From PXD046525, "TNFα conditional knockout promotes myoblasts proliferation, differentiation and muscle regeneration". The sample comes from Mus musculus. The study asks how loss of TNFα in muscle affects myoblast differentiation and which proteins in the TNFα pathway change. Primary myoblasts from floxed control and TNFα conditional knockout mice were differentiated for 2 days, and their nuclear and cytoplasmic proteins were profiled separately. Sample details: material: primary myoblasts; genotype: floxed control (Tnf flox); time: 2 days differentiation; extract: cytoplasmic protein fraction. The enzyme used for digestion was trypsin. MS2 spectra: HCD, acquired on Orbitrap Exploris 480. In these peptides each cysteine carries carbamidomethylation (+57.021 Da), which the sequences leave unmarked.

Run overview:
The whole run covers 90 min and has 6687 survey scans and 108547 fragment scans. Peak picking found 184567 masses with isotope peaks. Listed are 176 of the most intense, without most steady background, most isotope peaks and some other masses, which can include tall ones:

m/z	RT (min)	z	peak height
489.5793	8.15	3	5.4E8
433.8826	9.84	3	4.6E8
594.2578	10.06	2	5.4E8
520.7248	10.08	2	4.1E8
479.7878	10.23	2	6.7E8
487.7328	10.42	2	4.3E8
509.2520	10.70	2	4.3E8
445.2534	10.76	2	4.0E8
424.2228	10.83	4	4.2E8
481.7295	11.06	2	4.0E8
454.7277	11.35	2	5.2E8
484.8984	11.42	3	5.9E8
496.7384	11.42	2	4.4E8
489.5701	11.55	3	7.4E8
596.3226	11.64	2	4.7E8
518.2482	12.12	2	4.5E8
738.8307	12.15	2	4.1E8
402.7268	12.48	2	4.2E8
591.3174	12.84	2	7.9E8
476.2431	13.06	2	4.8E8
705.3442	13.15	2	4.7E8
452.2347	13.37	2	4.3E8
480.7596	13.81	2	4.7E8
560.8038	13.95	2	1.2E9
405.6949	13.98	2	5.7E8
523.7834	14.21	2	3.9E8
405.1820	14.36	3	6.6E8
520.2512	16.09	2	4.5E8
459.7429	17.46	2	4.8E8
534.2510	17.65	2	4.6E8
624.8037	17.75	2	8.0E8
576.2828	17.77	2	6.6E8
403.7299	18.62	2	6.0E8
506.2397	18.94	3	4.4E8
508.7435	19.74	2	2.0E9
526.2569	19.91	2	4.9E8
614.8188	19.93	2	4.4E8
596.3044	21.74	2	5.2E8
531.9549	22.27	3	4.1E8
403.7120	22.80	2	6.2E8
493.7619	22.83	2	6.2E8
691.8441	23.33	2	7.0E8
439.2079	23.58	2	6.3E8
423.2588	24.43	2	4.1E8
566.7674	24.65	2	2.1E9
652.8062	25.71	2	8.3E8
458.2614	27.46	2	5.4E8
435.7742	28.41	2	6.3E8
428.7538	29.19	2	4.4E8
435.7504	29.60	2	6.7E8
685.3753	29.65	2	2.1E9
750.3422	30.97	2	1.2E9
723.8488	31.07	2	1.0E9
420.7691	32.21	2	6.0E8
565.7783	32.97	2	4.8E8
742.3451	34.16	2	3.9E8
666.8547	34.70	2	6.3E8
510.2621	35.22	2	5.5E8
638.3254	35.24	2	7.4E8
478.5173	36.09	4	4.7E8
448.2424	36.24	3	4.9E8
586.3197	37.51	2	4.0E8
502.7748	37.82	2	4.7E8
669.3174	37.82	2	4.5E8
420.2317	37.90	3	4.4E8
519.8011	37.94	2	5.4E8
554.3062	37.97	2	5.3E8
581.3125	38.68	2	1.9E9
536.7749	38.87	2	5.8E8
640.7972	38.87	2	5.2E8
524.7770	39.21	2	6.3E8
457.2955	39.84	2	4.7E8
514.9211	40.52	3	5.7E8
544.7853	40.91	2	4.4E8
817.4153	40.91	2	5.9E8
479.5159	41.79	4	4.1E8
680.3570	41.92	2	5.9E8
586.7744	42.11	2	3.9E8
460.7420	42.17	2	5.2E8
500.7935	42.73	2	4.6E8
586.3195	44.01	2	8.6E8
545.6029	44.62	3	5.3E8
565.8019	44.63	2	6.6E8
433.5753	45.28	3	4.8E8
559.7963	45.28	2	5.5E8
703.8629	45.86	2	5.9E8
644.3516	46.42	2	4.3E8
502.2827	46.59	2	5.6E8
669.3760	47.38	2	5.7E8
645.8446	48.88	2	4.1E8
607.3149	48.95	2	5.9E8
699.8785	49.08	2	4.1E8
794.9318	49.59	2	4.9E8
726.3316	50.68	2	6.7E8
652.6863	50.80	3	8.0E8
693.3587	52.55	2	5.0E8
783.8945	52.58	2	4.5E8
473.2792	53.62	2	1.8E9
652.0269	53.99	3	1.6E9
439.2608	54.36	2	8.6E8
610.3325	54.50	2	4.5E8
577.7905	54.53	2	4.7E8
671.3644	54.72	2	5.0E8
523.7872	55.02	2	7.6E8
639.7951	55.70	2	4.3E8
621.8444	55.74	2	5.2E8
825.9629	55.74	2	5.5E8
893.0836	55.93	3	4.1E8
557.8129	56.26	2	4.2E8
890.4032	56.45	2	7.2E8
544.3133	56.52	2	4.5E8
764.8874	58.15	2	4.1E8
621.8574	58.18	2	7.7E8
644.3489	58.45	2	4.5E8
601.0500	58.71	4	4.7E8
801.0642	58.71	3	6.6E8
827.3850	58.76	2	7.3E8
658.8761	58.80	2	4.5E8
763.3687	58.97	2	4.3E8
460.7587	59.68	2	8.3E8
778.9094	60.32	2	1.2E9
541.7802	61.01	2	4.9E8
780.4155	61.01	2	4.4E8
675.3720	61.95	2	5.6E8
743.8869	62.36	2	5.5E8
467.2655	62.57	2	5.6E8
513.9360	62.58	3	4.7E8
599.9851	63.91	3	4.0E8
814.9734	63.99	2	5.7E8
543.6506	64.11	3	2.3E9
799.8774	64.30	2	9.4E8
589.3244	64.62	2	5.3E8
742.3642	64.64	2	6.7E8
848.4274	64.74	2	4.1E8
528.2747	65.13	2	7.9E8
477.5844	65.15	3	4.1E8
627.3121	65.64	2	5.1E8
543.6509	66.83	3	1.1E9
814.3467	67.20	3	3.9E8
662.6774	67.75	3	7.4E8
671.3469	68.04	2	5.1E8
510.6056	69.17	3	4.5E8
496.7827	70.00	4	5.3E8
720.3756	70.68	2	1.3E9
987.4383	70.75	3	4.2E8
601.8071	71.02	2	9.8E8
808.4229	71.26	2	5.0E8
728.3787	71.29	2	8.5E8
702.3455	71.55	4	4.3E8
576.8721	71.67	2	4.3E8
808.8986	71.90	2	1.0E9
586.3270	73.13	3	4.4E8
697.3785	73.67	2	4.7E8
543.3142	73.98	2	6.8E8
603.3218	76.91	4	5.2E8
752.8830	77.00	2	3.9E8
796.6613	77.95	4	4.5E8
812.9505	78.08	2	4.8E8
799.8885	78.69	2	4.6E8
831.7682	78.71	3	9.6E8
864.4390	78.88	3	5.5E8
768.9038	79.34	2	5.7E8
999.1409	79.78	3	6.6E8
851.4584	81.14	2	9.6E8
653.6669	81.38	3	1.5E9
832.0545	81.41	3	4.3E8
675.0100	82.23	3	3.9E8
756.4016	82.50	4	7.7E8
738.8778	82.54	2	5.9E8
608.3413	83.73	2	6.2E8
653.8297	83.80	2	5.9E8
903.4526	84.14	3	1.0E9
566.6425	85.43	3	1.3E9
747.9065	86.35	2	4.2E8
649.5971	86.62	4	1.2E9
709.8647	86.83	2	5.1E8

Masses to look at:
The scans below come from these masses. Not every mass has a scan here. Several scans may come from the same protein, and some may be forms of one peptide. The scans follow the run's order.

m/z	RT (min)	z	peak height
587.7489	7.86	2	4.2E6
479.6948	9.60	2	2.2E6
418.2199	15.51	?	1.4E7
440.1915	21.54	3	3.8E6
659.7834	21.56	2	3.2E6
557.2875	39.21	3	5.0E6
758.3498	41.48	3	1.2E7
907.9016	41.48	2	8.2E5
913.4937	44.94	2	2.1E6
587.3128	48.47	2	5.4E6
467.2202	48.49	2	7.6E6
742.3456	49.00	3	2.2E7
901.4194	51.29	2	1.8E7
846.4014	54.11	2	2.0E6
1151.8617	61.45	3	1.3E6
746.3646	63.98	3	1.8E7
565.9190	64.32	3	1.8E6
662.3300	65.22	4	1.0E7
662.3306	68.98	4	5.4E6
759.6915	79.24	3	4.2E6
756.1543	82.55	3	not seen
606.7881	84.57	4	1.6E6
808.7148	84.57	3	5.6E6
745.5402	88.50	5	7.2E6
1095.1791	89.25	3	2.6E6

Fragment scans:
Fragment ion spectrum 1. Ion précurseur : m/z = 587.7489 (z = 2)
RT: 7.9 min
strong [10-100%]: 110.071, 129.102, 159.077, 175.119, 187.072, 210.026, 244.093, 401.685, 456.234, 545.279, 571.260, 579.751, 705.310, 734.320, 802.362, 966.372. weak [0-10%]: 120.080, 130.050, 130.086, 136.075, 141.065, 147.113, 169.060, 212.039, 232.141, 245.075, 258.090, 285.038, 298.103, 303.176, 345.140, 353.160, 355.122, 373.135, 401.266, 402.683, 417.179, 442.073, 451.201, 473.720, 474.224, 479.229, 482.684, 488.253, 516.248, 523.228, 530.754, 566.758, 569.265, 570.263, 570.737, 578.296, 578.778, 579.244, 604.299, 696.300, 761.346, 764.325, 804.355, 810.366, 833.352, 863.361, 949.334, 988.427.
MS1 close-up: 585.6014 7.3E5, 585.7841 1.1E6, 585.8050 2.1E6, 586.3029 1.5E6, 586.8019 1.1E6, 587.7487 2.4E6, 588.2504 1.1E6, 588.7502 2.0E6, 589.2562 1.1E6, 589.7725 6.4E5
Marked peaks: y1 at 175.119; y2 at 232.141; y3 at 303.176; y6 at 488.253; y7 at 545.279; y8 at 705.310; y8++ at 353.160; y9 at 802.362; y9++ at 401.685; y11 at 988.427; b2 at 187.072; b3 at 244.093; b4 at 373.135; b2-H2O at 169.060; b4-H2O at 355.122; a2 at 159.077; a4 at 345.140; internal PC at 258.090
Likeliest peptide: GEGEPCGGGAAGR [very high, 99%]
From: Insulin-like growth factor-binding protein 7 (Igfbp7, Q61581)

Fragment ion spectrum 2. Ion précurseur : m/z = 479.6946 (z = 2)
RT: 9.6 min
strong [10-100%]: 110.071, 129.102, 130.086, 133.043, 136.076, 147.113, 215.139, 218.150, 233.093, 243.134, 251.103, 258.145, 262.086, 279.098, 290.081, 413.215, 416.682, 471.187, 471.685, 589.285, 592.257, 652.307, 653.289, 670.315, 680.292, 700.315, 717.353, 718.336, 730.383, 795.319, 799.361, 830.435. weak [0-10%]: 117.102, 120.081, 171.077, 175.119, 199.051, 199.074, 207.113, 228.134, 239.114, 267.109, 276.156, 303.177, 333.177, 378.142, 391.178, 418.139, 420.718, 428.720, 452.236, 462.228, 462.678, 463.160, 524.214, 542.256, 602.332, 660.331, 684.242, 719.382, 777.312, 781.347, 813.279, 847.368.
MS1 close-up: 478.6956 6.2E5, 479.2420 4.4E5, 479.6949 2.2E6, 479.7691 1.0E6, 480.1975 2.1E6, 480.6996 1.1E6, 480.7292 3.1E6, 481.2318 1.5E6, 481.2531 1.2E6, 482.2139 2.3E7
Marked peaks: y1 at 147.113; y2 at 218.150; y3 at 333.177; y6 at 680.292; y7 at 795.319; b2 at 279.098; y1-H2O at 129.102; y1-NH3 at 130.086; y7-H2O at 777.312; a2 at 251.103; precursor-NH3++ at 471.187; Imm-Y at 136.076
Likeliest peptide: YN[Deamidated]SMEDAK [very high, 99%]
From: Thioredoxin domain-containing protein 5 (Txndc5, Q91W90)

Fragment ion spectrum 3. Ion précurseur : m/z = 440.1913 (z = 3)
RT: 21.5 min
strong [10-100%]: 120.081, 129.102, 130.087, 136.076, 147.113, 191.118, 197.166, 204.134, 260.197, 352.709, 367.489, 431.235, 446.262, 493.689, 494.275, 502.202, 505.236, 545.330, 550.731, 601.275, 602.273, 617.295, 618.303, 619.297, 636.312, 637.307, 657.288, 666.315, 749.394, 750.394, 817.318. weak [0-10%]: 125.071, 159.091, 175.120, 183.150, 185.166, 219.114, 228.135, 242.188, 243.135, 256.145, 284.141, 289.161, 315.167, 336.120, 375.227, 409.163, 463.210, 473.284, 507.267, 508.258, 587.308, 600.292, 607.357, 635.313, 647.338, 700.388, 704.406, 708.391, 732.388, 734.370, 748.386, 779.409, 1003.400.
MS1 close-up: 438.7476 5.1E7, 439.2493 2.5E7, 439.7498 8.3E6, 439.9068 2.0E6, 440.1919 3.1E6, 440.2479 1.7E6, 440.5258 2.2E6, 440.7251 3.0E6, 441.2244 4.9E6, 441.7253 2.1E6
Marked peaks: y1 at 175.120; y3 at 463.210; y5 at 657.288; y6 at 817.318; y6++ at 409.163; y7 at 1003.400; y7++ at 502.202; y8++ at 550.731; y8+++ at 367.489; b2 at 219.114; y7-NH3++ at 493.689; a2 at 191.118; Imm-F at 120.081; Imm-W at 159.091
Likeliest peptide: FAPWCGHCQR [very high, 99%]
From: Thioredoxin domain-containing protein 5 (Txndc5, Q91W90)

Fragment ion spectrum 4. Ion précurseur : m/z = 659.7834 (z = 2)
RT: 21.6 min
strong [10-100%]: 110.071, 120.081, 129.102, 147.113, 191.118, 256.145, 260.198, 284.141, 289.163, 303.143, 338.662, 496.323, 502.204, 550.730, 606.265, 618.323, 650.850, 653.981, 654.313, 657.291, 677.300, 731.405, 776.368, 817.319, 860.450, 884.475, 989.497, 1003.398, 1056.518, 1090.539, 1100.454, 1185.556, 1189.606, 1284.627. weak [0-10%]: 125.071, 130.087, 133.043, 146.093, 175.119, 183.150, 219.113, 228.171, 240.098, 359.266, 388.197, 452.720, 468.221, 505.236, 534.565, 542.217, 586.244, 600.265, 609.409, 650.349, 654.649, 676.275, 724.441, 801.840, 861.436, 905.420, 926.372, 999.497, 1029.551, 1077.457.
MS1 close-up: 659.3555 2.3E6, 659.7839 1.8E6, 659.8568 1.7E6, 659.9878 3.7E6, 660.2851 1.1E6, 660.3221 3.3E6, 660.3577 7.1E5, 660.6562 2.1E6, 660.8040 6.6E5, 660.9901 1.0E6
The same neutral mass as scan 3, at another charge and at about the same time. Recurring here: scan 3's b2, y1, y5, y6, y7, y7++ and y8++.
Marked peaks: y1 at 175.119; y4 at 600.265; y5 at 657.291; y6 at 817.319; y7 at 1003.398; y7++ at 502.204; y8 at 1100.454; y8++ at 550.730; y9++ at 586.244; b2 at 219.113; y8-NH3++ at 542.217; a2 at 191.118; Imm-H at 110.071; Imm-F at 120.081; Imm-C(cam) at 133.043
Likeliest peptide: FAPWCGHCQR [very high, 99%]
From: Thioredoxin domain-containing protein 5 (Txndc5, Q91W90)

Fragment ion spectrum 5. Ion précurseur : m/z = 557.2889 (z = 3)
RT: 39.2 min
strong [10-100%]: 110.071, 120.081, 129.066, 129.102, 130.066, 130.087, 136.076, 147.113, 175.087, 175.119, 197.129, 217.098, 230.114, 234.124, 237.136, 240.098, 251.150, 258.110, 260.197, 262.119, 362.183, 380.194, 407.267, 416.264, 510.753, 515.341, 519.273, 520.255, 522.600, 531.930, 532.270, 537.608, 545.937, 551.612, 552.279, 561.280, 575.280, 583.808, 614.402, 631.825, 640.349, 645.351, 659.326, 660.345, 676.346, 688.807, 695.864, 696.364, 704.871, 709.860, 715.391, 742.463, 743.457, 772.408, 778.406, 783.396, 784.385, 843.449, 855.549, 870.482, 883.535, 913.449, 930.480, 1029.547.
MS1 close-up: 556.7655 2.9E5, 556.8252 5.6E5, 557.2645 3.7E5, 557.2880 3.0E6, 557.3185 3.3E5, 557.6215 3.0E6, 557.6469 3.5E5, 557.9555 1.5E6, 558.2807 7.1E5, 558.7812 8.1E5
Marked peaks: y1 at 147.113; y2 at 260.197; y3 at 407.267; y6 at 715.391; y7 at 843.449; y8 at 930.480; y9 at 1029.547; y10++ at 583.808; y11++ at 640.349; y12++ at 704.871; y13++ at 778.406; y13+++ at 519.273; b2 at 262.119; y1-H2O at 129.102; y1-NH3 at 130.087; y8-NH3 at 913.449; y12-H2O++ at 695.864; y12-NH3++ at 696.364; a2 at 234.124; precursor-NH3+++ at 551.612; internal HV at 237.136; internal LH at 251.150; internal ELH-H2O at 362.183; internal ELH at 380.194; Imm-H at 110.071; Imm-F at 120.081
Likeliest peptide: NFELHVSQGNHFIK [very high, 99%]
From: Thioredoxin domain-containing protein 5 (Txndc5, Q91W90)

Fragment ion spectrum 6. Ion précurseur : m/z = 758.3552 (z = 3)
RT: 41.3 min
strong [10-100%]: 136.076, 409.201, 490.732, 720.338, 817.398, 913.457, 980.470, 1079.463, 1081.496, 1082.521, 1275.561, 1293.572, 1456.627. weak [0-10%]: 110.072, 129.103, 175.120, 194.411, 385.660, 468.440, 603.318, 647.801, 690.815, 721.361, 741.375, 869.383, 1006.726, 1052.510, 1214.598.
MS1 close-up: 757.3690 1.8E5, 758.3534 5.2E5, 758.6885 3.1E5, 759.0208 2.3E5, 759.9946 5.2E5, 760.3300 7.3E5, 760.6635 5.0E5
Marked peaks: y1 at 175.120; y6 at 720.338; y7 at 817.398; y7++ at 409.201; y8 at 980.470; y8++ at 490.732; y9 at 1081.496; b5 at 603.318; b10 at 1079.463; b12 at 1293.572; b13 at 1456.627; b12-H2O at 1275.561; Imm-Y at 136.076
Likeliest peptide: SRYPVCGSN[Deamidated]GITYPSGCQLR [high, 85%]; none of these [very low, 15%]
From: Insulin-like growth factor-binding protein 7 (Igfbp7, Q61581)

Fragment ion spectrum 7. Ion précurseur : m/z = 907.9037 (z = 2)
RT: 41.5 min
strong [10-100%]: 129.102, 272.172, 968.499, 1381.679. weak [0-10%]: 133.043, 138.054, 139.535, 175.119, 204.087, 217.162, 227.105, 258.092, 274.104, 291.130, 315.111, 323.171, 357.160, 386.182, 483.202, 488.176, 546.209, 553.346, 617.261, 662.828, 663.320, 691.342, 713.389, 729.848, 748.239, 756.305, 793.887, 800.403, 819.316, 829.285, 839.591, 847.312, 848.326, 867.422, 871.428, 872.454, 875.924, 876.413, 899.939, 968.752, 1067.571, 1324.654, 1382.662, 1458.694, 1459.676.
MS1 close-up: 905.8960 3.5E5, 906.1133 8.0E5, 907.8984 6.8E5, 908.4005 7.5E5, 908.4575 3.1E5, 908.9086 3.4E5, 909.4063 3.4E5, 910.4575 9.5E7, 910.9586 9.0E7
Marked peaks: y1 at 175.119; y2 at 272.172; y5 at 553.346; y7 at 800.403; y9 at 968.499; y10 at 1067.571; y12 at 1324.654; y12++ at 662.828; y13 at 1381.679; y13++ at 691.342; b3 at 274.104; b7 at 748.239; b8 at 847.312; a8 at 819.316; internal PC at 258.092; internal CGP at 315.111; internal PCV at 357.160; Imm-C(cam) at 133.043
Likeliest peptide: SDACGPCVPASCPALPR [very high, 99%]
From: Insulin-like growth factor-binding protein 7 (Igfbp7, Q61581)

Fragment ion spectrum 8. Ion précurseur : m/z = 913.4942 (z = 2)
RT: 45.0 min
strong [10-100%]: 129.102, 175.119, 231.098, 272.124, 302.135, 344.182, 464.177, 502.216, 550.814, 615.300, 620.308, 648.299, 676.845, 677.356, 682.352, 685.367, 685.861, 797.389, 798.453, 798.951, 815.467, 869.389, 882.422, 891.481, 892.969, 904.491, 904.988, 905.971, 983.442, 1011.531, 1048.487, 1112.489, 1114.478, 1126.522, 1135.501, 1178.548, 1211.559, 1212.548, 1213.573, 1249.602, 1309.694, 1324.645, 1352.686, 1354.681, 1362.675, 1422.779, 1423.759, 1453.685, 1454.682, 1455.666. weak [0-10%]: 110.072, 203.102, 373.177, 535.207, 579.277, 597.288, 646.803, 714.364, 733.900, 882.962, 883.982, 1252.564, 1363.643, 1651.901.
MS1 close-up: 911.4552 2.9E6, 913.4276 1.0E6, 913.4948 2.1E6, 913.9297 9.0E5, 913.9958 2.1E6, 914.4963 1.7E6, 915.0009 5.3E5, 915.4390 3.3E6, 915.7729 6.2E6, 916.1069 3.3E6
Marked peaks: y1 at 175.119; y7 at 815.467; y9++ at 550.814; y12++ at 685.367; y14++ at 798.453; b2 at 231.098; b3 at 344.182; b9 at 1011.531; b12 at 1309.694; b13 at 1422.779; y12-NH3 at 1352.686; y12-NH3++ at 676.845; a2 at 203.102; precursor-H2O++ at 904.491; precursor-NH3++ at 904.988; y14++ isotope at 798.951
Likeliest peptide: TELLPGDRENLAIQTR [very high, 99%]
From: Insulin-like growth factor-binding protein 7 (Igfbp7, Q61581)
Another precursor seems to contribute: GGDYALAPGSQSSEMSLR (2+), giving b5 at 464.177; b7 at 648.299; y11 at 1178.548; y13 at 1362.675

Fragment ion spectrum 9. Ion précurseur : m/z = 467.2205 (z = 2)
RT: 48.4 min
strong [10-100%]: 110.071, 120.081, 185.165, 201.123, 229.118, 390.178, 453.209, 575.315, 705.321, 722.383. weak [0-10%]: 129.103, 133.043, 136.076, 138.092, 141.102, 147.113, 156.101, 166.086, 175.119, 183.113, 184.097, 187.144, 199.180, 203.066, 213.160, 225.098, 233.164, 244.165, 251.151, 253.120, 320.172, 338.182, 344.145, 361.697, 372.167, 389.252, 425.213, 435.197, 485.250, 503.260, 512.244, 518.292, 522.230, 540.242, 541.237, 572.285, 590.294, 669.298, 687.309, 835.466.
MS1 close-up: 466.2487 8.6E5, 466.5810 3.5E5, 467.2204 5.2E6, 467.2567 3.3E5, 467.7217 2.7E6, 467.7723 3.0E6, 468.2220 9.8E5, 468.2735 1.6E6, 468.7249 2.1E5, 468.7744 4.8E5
Marked peaks: y1 at 166.086; y2 at 253.120; y3 at 390.178; y4 at 503.260; y5 at 590.294; y6 at 705.321; b2 at 229.118; b3 at 344.145; y3-H2O at 372.167; y4-H2O at 485.250; y5-H2O at 572.285; y6-H2O at 687.309; a2 at 201.123; internal DS at 203.066; internal HS at 225.098; internal LH at 251.151; internal SLH-H2O at 320.172; internal SLH at 338.182; internal SLHS at 425.213; internal DSLH at 453.209; Imm-H at 110.071; Imm-F at 120.081
Likeliest peptide: DLDSLHSF [very high, 99%]
From: Thioredoxin domain-containing protein 5 (Txndc5, Q91W90)

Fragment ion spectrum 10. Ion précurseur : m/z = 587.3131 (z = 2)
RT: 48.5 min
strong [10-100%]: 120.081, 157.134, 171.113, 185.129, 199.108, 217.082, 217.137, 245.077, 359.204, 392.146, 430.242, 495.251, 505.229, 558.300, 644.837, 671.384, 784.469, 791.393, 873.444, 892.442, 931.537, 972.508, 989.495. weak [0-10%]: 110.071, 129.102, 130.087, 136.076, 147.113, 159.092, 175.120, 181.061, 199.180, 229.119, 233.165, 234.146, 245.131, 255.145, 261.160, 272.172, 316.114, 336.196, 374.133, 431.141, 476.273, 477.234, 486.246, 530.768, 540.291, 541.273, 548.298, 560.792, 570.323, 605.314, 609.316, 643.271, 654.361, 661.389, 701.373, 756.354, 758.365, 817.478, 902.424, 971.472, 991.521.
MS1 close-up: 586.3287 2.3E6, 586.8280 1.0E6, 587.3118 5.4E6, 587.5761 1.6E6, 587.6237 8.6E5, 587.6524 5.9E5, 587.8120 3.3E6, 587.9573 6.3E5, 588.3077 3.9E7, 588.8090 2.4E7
Marked peaks: y1 at 147.113; y2 at 234.146; y4 at 476.273; y5 at 605.314; y6 at 791.393; y7 at 892.442; y8 at 989.495; y8++ at 495.251; y9++ at 530.768; b2 at 185.129; y1-H2O at 129.102; y1-NH3 at 130.087; y8-H2O++ at 486.246; a2 at 157.134; internal PTWEE at 643.271; internal PTWEEL at 756.354; Imm-W at 159.092
Likeliest peptide: LAPTWEELSK [very high, 99%]
From: Thioredoxin domain-containing protein 5 (Txndc5, Q91W90)

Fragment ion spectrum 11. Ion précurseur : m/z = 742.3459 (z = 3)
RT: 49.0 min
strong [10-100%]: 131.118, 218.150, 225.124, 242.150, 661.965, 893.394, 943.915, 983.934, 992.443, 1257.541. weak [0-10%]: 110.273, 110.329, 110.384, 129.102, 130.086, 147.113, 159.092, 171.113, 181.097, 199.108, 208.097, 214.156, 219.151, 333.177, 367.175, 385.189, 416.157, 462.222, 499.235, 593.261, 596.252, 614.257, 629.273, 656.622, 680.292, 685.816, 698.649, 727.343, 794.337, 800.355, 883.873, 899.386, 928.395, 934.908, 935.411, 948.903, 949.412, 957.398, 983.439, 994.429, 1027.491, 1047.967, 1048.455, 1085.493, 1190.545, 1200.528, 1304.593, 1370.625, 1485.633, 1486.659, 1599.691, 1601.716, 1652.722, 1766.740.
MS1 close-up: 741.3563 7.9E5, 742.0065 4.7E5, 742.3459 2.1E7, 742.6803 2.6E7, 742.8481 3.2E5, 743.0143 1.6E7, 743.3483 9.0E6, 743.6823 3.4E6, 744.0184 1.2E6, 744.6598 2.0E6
Relative to scan 2, this peptide measures about 1266.64 Da heavier. Shared peaks include scan 2's y1, y2, y3 and y6.
Marked peaks: y1 at 147.113; y2 at 218.150; y3 at 333.177; y4 at 462.222; y5 at 593.261; y6 at 680.292; y7 at 794.337; y8 at 957.398; y9 at 1085.493; y10 at 1200.528; y11 at 1257.541; y11++ at 629.273; y12 at 1370.625; y12++ at 685.816; y14 at 1599.691; y14++ at 800.355; y15++ at 893.394; y16++ at 943.915; y17++ at 992.443; y17+++ at 661.965; b2 at 242.150; y1-H2O at 129.102; y1-NH3 at 130.086; y16-H2O++ at 934.908; y16-NH3++ at 935.411; y17-H2O++ at 983.439; y17-NH3++ at 983.934; y18-NH3++ at 1047.967; b2-NH3 at 225.124; a2 at 214.156; internal LG at 171.113; internal PT-H2O at 181.097; internal PT at 199.108; internal PTW-H2O at 367.175; internal PTW at 385.189; internal WND at 416.157; internal PTWND at 614.257; internal PTWNDL at 727.343; Imm-W at 159.092; y2 isotope at 219.151
Likeliest peptide: LQPTWNDLGDKYNSMEDAK [very high, 99%]
From: Thioredoxin domain-containing protein 5 (Txndc5, Q91W90)

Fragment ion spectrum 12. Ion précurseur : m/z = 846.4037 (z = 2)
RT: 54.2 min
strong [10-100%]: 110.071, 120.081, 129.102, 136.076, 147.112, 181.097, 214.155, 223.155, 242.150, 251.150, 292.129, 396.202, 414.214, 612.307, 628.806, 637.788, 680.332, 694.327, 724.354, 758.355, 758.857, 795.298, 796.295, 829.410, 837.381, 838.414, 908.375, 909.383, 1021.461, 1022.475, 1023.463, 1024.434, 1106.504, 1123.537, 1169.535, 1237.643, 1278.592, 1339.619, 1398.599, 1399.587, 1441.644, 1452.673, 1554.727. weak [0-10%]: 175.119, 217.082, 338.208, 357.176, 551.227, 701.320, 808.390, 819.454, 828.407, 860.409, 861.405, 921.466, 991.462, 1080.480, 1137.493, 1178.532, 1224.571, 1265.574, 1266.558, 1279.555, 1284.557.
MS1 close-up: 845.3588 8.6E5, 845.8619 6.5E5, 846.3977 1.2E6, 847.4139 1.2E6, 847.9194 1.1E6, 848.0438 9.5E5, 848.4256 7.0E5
Marked peaks: y6 at 612.307; y7++ at 357.176; y8 at 860.409; y9 at 991.462; y10 at 1106.504; y12 at 1278.592; y13 at 1441.644; y14 at 1554.727; b2 at 251.150; b3 at 414.214; b6 at 701.320; b9 at 1080.480; b11++ at 637.788; b12++ at 694.327; b13++ at 758.355; b3-H2O at 396.202; a2 at 223.155; precursor-H2O++ at 837.381; internal IQ-CO at 214.155; internal IQ at 242.150; Imm-H at 110.071; Imm-F at 120.081; Imm-Y at 136.076; b13++ isotope at 758.857
Likeliest peptide: HLYTADMFTHGIQSA [high, 90%]
From: Thioredoxin domain-containing protein 5 (Txndc5, Q91W90)

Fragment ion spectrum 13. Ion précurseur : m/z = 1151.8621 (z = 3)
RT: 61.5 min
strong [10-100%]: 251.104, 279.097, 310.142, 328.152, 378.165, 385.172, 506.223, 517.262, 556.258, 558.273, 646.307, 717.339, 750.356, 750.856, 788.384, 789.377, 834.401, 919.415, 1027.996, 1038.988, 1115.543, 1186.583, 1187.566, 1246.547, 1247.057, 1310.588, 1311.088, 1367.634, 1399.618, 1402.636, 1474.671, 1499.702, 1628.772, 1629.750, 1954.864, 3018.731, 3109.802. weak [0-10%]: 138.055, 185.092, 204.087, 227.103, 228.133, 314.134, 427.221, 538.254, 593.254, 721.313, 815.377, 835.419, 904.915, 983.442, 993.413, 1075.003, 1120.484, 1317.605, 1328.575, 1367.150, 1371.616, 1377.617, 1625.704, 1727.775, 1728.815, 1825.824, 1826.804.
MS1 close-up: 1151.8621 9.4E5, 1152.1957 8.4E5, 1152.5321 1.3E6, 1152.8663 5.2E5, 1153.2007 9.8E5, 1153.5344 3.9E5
Marked peaks: y5 at 517.262; y6 at 646.307; y7 at 717.339; y8 at 788.384; y9 at 919.415; y11 at 1115.543; y11++ at 558.273; y12 at 1186.583; y14 at 1402.636; y15 at 1499.702; y15++ at 750.356; y16 at 1628.772; y20++ at 1027.996; y25++ at 1246.547; y26++ at 1310.588; y27++ at 1367.150; y29++ at 1474.671; b2 at 279.097; b3 at 378.165; b4 at 506.223; b5 at 593.254; b6 at 721.313; b7 at 834.401; b12 at 1328.575; b13 at 1399.618; b15 at 1625.704; b17 at 1825.824; b18 at 1954.864; a2 at 251.104; a13 at 1371.616; internal PS at 185.092; internal PE at 227.103; internal VQ at 228.133; internal PET-H2O at 310.142; internal EPS at 314.134; internal PET at 328.152; internal PSEA at 385.172; internal PETV at 427.221; internal PETVE at 556.258; y15++ isotope at 750.856; y25++ isotope at 1247.057; y26++ isotope at 1311.088
Likeliest peptide: DYVQSQLQGSEAAPETVEPSEAPVMAAEPTGDK + a sodium ion in place of a proton (+21.982 Da) (site open) [high, 90%]
From: Thioredoxin domain-containing protein 5 (Txndc5, Q91W90)

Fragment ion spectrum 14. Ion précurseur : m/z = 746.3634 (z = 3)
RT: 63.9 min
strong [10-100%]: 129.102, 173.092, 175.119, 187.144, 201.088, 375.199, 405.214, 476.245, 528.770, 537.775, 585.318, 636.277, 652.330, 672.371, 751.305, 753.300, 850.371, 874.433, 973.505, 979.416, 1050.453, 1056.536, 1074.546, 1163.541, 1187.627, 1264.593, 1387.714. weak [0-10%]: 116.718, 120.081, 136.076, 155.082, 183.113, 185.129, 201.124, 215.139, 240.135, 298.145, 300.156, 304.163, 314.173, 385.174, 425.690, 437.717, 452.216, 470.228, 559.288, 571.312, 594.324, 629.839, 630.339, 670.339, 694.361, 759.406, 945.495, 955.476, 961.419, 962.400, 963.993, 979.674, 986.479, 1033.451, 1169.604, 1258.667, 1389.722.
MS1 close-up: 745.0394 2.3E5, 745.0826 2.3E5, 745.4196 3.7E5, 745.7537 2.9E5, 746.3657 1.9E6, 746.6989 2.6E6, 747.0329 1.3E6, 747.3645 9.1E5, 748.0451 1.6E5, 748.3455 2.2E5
Marked peaks: y1 at 175.119; y2 at 304.163; y3 at 375.199; y4 at 476.245; y5 at 636.277; y6 at 751.305; y7 at 850.371; y7++ at 425.690; y8 at 979.416; y9 at 1050.453; y10 at 1163.541; y11 at 1264.593; b3 at 405.214; b5 at 559.288; b6 at 672.371; b7 at 759.406; b8 at 874.433; b8++ at 437.717; b9 at 973.505; b10 at 1074.546; b10++ at 537.775; b11 at 1187.627; b11++ at 594.324; b12 at 1258.667; b12++ at 629.839; b13 at 1387.714; b13++ at 694.361; b2-H2O at 240.135; b10-H2O at 1056.536; b10-H2O++ at 528.770; b11-H2O++ at 585.318; internal PG at 155.082; internal TA at 173.092; internal LS-H2O at 183.113; internal IA at 185.129; internal TI-CO at 187.144; internal AE at 201.088; internal LS at 201.124; internal TI at 215.139; internal AEV at 300.156; internal IAE at 314.173; internal PGLSD at 470.228; Imm-F at 120.081; b12++ isotope at 630.339
Likeliest peptide: KEFPGLSDVTIAEVDCTAER [very high, 99%]
From: Thioredoxin domain-containing protein 5 (Txndc5, Q91W90)

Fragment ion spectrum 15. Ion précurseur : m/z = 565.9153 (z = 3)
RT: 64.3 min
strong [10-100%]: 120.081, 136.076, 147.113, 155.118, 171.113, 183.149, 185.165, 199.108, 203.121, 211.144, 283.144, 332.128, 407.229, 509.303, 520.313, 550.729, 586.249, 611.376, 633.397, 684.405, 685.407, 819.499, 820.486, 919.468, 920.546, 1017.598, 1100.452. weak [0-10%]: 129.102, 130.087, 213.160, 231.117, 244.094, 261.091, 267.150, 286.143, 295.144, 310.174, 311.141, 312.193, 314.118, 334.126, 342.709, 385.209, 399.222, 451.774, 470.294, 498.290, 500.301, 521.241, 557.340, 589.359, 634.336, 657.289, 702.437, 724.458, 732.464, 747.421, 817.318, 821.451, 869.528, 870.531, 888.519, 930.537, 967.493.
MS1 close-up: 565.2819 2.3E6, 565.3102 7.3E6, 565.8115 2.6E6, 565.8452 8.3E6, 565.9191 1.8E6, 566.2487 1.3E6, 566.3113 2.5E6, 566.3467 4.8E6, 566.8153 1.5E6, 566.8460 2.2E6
Relative to scan 4, this peptide measures about 377.17 Da heavier. Recurring here: that scan's y5, y6, y8, y8++ and y9++.
Marked peaks: y5 at 657.289; y6 at 817.318; y8 at 1100.452; y8++ at 550.729; y9++ at 586.249; b2 at 231.117; a2 at 203.121; Imm-F at 120.081
Likeliest peptide: VMFFAPWCGHCQR [moderate, 70%]; none of these [very low, 30%]
From: Thioredoxin domain-containing protein 5 (Txndc5, Q91W90), if the peptide is right

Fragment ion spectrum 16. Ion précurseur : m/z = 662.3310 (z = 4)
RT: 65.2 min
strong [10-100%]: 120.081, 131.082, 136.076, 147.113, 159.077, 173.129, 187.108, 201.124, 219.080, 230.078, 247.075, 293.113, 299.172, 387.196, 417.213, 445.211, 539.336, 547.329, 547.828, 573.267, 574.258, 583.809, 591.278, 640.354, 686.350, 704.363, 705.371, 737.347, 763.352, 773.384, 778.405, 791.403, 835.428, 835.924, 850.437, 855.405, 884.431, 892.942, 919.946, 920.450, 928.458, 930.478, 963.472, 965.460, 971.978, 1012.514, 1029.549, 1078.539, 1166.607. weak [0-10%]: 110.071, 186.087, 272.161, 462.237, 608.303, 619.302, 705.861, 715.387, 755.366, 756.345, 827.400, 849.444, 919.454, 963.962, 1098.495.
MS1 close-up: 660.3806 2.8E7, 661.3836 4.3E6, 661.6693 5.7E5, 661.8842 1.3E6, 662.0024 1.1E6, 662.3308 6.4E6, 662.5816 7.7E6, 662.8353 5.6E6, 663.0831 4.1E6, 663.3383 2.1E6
Compared with scan 5, this peptide measures about 976.45 Da heavier. Shared peaks include that scan's y1, y6, y8, y9, y10++, y11++ and y13++.
Marked peaks: y1 at 147.113; y6 at 715.387; y8 at 930.478; y9 at 1029.549; y10 at 1166.607; y10++ at 583.809; y11++ at 640.354; y13++ at 778.405; y14++ at 835.428; y15++ at 892.942; y16++ at 928.458; y16+++ at 619.302; y17++ at 971.978; b2 at 186.087; b3 at 299.172; b4 at 462.237; b5 at 591.278; b6 at 704.363; b7 at 791.403; y9-NH3 at 1012.514; y15-NH3++ at 884.431; y16-H2O++ at 919.454; y16-NH3++ at 919.946; y17-NH3++ at 963.472; b4-NH3 at 445.211; b5-H2O at 573.267; b5-NH3 at 574.258; b6-H2O at 686.350; b7-H2O at 773.384; internal SA-CO at 131.082; internal SA at 159.077; internal LS-CO at 173.129; internal VS at 187.108; internal LS at 201.124; internal N[Deamidated]N at 230.078; internal LSA at 272.161; internal YE at 293.113; Imm-H at 110.071; Imm-F at 120.081; Imm-Y at 136.076; y14++ isotope at 835.924; y16-NH3++ isotope at 920.450
Likeliest peptide: QGLYELSAN[Deamidated]NFELHVSQGNHFIK [low, 55%]; QGLYELSANN[Deamidated]FELHVSQGNHFIK [low, 45%]
Localization is not certain.
From: Thioredoxin domain-containing protein 5 (Txndc5, Q91W90)

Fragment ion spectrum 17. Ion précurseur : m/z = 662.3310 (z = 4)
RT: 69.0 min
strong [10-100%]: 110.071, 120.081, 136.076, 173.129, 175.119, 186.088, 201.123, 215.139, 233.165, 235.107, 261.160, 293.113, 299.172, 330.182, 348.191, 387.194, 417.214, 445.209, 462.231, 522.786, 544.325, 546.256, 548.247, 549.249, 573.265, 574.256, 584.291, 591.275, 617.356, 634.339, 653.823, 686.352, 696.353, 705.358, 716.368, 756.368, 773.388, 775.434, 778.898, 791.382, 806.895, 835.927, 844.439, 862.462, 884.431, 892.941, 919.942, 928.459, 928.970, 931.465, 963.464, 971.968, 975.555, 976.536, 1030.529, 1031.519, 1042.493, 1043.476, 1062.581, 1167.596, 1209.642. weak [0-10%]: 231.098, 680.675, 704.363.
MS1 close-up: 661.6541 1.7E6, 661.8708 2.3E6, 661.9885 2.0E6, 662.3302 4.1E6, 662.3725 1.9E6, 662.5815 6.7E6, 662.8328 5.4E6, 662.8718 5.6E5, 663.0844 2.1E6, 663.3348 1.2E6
Marked peaks: y4 at 544.325; y5++ at 330.182; y6 at 716.368; y7 at 844.439; y8 at 931.465; y9 at 1030.529; y10 at 1167.596; y10++ at 584.291; y12++ at 705.358; y13++ at 778.898; y14++ at 835.927; y15++ at 892.941; y16++ at 928.459; y17++ at 971.968; b2 at 186.088; b3 at 299.172; b4 at 462.231; b5 at 591.275; b6 at 704.363; b7 at 791.382; y12-H2O++ at 696.353; y15-NH3++ at 884.431; y16-NH3++ at 919.942; y17-NH3++ at 963.464; b4-NH3 at 445.209; b5-H2O at 573.265; b5-NH3 at 574.256; b6-H2O at 686.352; b7-H2O at 773.388; b19-NH3++ at 1043.476; internal LS-CO at 173.129; internal LS at 201.123; internal FI-CO at 233.165; internal FI at 261.160; internal YE at 293.113; Imm-H at 110.071; Imm-F at 120.081; Imm-Y at 136.076
Likeliest peptide: QGLYELSANNFELHVSQGN[Deamidated]HFIK [high, 95%]
From: Thioredoxin domain-containing protein 5 (Txndc5, Q91W90)

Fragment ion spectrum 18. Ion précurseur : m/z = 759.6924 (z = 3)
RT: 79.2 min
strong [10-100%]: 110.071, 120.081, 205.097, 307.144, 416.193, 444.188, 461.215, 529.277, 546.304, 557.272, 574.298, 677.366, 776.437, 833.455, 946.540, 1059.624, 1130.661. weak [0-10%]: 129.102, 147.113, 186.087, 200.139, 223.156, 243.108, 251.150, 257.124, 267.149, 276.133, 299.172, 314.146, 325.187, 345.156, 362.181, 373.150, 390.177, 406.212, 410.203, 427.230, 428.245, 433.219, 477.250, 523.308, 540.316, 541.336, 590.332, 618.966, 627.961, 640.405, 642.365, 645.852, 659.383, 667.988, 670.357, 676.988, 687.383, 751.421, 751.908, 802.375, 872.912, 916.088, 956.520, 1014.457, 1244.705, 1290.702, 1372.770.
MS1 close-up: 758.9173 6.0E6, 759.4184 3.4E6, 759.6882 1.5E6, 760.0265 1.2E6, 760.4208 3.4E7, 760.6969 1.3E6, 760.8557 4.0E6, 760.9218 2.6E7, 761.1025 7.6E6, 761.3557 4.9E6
Marked peaks: no ion series assigned
Likeliest peptide: unknown

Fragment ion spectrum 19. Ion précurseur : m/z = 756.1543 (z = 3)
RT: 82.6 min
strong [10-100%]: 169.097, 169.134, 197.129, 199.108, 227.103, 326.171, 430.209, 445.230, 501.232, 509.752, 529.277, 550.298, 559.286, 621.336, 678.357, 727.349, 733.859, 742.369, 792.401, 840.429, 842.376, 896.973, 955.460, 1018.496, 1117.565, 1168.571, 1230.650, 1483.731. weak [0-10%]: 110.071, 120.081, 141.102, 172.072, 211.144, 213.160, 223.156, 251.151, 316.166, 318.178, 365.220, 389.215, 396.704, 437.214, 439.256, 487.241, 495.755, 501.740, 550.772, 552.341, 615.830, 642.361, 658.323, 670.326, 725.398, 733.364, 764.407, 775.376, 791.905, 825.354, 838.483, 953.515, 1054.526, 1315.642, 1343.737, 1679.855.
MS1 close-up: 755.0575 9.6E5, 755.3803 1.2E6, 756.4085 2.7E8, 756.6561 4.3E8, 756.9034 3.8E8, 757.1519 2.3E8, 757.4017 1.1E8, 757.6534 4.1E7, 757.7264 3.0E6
Marked peaks: no ion series assigned
Likeliest peptide: unassigned
Seems to contain ions of: HIADLAGNPEVILPVPAFNVINGGSHAGNK (4+), giving b2 at 251.151; y3 at 318.178; y4 at 389.215; b4 at 437.214; b5 at 550.298; b6 at 621.336; y7 at 670.326; b7 at 678.357; y8 at 727.349; b8 at 792.401; b10 at 1018.496; b11 at 1117.565; b12 at 1230.650; b13 at 1343.737

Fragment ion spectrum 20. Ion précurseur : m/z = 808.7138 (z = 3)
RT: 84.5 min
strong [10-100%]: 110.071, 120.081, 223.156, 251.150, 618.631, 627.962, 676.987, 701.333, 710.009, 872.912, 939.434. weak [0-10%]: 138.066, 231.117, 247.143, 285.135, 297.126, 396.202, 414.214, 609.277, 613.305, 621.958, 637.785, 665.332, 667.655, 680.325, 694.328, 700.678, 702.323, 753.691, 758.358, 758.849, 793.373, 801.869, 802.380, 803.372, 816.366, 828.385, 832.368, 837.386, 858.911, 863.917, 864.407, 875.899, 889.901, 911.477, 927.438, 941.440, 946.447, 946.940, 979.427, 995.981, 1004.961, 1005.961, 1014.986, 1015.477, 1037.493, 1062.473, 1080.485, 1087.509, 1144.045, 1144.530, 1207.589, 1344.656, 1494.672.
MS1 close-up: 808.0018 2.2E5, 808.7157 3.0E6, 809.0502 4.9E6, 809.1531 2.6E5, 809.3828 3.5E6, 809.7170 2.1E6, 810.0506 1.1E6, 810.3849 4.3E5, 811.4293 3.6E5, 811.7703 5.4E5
Relative to scan 12, this peptide measures about 732.33 Da heavier. Shared peaks include scan 12's b2, b3, b6, b9, b11++, b12++ and b13++. Moved by the same mass: that scan's y6 to 1344.656 (y12 here).
Marked peaks: y2 at 297.126; y3 at 396.202; y5 at 680.325; y9 at 1037.493; y11 at 1207.589; y12 at 1344.656; y18++ at 1005.961; y19++ at 1087.509; y20++ at 1144.045; b2 at 251.150; b3 at 414.214; b6 at 701.333; b7 at 832.368; b8 at 979.427; b9 at 1080.485; b10++ at 609.277; b11++ at 637.785; b12++ at 694.328; b13++ at 758.358; b14++ at 801.869; b15++ at 837.386; b16++ at 872.912; b17++ at 941.440; b18++ at 1014.986; y17-H2O++ at 946.447; y17-NH3++ at 946.940; b9-H2O at 1062.473; b14-NH3++ at 793.373; b15-H2O++ at 828.385; b16-H2O++ at 863.917; b16-NH3++ at 864.407; a2 at 223.156; internal VM at 231.117; internal FV at 247.143; internal HF at 285.135; Imm-H at 110.071; Imm-F at 120.081
Likeliest peptide: HLYTADMFTHGIQSAAHFVMF [very high, 99%]
From: Thioredoxin domain-containing protein 5 (Txndc5, Q91W90)

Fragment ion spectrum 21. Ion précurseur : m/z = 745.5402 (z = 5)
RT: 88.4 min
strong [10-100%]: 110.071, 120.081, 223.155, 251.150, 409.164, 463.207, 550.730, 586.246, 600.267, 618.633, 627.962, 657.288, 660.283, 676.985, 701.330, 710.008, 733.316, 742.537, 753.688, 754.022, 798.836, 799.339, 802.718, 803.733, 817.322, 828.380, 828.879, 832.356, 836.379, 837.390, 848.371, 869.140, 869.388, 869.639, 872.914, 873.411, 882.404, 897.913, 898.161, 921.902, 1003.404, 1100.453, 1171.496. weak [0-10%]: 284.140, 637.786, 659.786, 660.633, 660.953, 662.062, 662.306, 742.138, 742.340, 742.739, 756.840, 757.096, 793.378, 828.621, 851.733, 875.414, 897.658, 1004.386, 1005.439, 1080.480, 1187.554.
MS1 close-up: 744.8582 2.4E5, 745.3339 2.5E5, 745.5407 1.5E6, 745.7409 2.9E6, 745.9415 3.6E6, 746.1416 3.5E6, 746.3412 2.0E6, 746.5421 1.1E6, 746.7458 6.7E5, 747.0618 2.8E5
Relative to scan 20, the neutral mass is about 1299.55 Da heavier. Recurring here: scan 20's b2, b6, b7, b9, b11++, b15++ and b16++.
Marked peaks: y3 at 463.207; y4 at 600.267; y5 at 657.288; y6 at 817.322; y6++ at 409.164; y7 at 1003.404; y8 at 1100.453; y8++ at 550.730; y9 at 1171.496; y9++ at 586.246; y10++ at 659.786; y11++ at 733.316; y12++ at 798.836; y13++ at 848.371; y14++ at 921.902; y15+++ at 660.633; y21+++ at 836.379; b2 at 251.150; b6 at 701.330; b7 at 832.356; b9 at 1080.480; b11++ at 637.786; b15++ at 837.390; b16++ at 872.914; b17+++ at 627.962; b18+++ at 676.985; b19+++ at 710.008; b20+++ at 753.688; b21+++ at 802.718; b22+++ at 851.733; b23+++ at 875.414; b15-H2O++ at 828.380; b15-NH3++ at 828.879; a2 at 223.155; precursor-NH3^5 at 742.138; internal PW at 284.140; Imm-H at 110.071; Imm-F at 120.081; y10++ isotope at 660.283; precursor-NH3^5 isotope at 742.340; precursor-NH3^5 2nd isotope at 742.537; precursor-NH3^5 3rd isotope at 742.739; b20+++ isotope at 754.022; y12++ isotope at 799.339; b16++ isotope at 873.411
Likeliest peptide: HLYTADMFTHGIQSAAHFVMFFAPWCGHCQR [very high, 99%]
From: Thioredoxin domain-containing protein 5 (Txndc5, Q91W90)

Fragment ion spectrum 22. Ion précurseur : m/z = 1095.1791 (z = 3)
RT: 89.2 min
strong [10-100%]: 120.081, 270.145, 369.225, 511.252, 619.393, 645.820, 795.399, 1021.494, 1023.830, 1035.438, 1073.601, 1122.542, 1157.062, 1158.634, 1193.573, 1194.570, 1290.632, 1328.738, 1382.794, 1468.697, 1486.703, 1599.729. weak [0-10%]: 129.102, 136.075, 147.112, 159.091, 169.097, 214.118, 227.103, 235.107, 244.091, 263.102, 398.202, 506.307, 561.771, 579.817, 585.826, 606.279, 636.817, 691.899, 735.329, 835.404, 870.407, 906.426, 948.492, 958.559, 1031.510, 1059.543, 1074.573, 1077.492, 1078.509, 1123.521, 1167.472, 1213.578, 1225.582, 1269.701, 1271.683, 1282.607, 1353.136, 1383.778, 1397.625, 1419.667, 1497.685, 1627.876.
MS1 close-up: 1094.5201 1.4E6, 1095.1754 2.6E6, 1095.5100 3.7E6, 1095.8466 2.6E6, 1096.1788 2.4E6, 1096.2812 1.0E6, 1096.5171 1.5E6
Marked peaks: y3 at 369.225; y7 at 795.399; y7++ at 398.202; y9 at 1021.494; y9++ at 511.252; y10 at 1122.542; y10++ at 561.771; y11 at 1193.573; y12 at 1290.632; y12++ at 645.820; y13 at 1419.667; b2 at 263.102; b5 at 606.279; b6 at 735.329; b8 at 1035.438; y8-H2O at 906.426; y12-H2O++ at 636.817; a2 at 235.107; internal PAT at 270.145; Imm-F at 120.081; Imm-W at 159.091; y11 isotope at 1194.570
Likeliest peptide: DFETLENWMLQTLNEEPATPEPEAEPPR [high, 90%]
From: Thioredoxin domain-containing protein 5 (Txndc5, Q91W90)

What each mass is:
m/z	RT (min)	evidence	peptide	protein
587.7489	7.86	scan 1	GEGEPCGGGAAGR	Igfbp7
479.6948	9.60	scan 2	YN[Deamidated]SMEDAK	Txndc5
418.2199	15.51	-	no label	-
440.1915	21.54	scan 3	FAPWCGHCQR	Txndc5
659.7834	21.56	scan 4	FAPWCGHCQR	Txndc5
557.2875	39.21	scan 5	NFELHVSQGNHFIK	Txndc5
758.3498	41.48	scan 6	SRYPVCGSN[Deamidated]GITYPSGCQLR	Igfbp7
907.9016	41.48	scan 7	SDACGPCVPASCPALPR	Igfbp7
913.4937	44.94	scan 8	TELLPGDRENLAIQTR	Igfbp7
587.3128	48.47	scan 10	LAPTWEELSK	Txndc5
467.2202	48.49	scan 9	DLDSLHSF	Txndc5
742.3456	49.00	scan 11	LQPTWNDLGDKYNSMEDAK	Txndc5
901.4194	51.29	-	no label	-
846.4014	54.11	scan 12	HLYTADMFTHGIQSA	Txndc5
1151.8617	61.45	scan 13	DYVQSQLQGSEAAPETVEPSEAPVMAAEPTGDK, carrying a sodium ion in place of a proton (+21.982 Da) at an undetermined site	Txndc5
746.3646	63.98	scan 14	KEFPGLSDVTIAEVDCTAER	Txndc5
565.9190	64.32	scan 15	VMFFAPWCGHCQR (uncertain)	Txndc5, if the peptide is right
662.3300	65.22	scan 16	QGLYELSAN[Deamidated]NFELHVSQGNHFIK (site uncertain)	Txndc5
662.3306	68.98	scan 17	QGLYELSANNFELHVSQGN[Deamidated]HFIK	Txndc5
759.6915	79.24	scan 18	no label	-
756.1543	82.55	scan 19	no label	-
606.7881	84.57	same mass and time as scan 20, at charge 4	HLYTADMFTHGIQSAAHFVMF	Txndc5
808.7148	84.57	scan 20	HLYTADMFTHGIQSAAHFVMF	Txndc5
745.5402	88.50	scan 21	HLYTADMFTHGIQSAAHFVMFFAPWCGHCQR	Txndc5
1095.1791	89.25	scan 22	DFETLENWMLQTLNEEPATPEPEAEPPR	Txndc5

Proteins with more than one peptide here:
- Scans 1, 6, 7 and 8: 4 peptides of Insulin-like growth factor-binding protein 7 (Igfbp7, Q61581). These scans cover residues 28-44, 65-77, 114-133 and 205-220 of its 281 residues.
- Scans 2, 3, 4, 5, 9, 10, 11, 12, 13, 14, 16, 17, 20, 21 and 22: 13 peptides of Thioredoxin domain-containing protein 5 (Txndc5, Q91W90). These scans cover residues 50-99, 142-169, 175-197, 274-306, 341-370 and 401-408 of its 417 residues. Scan 15 may belong here too.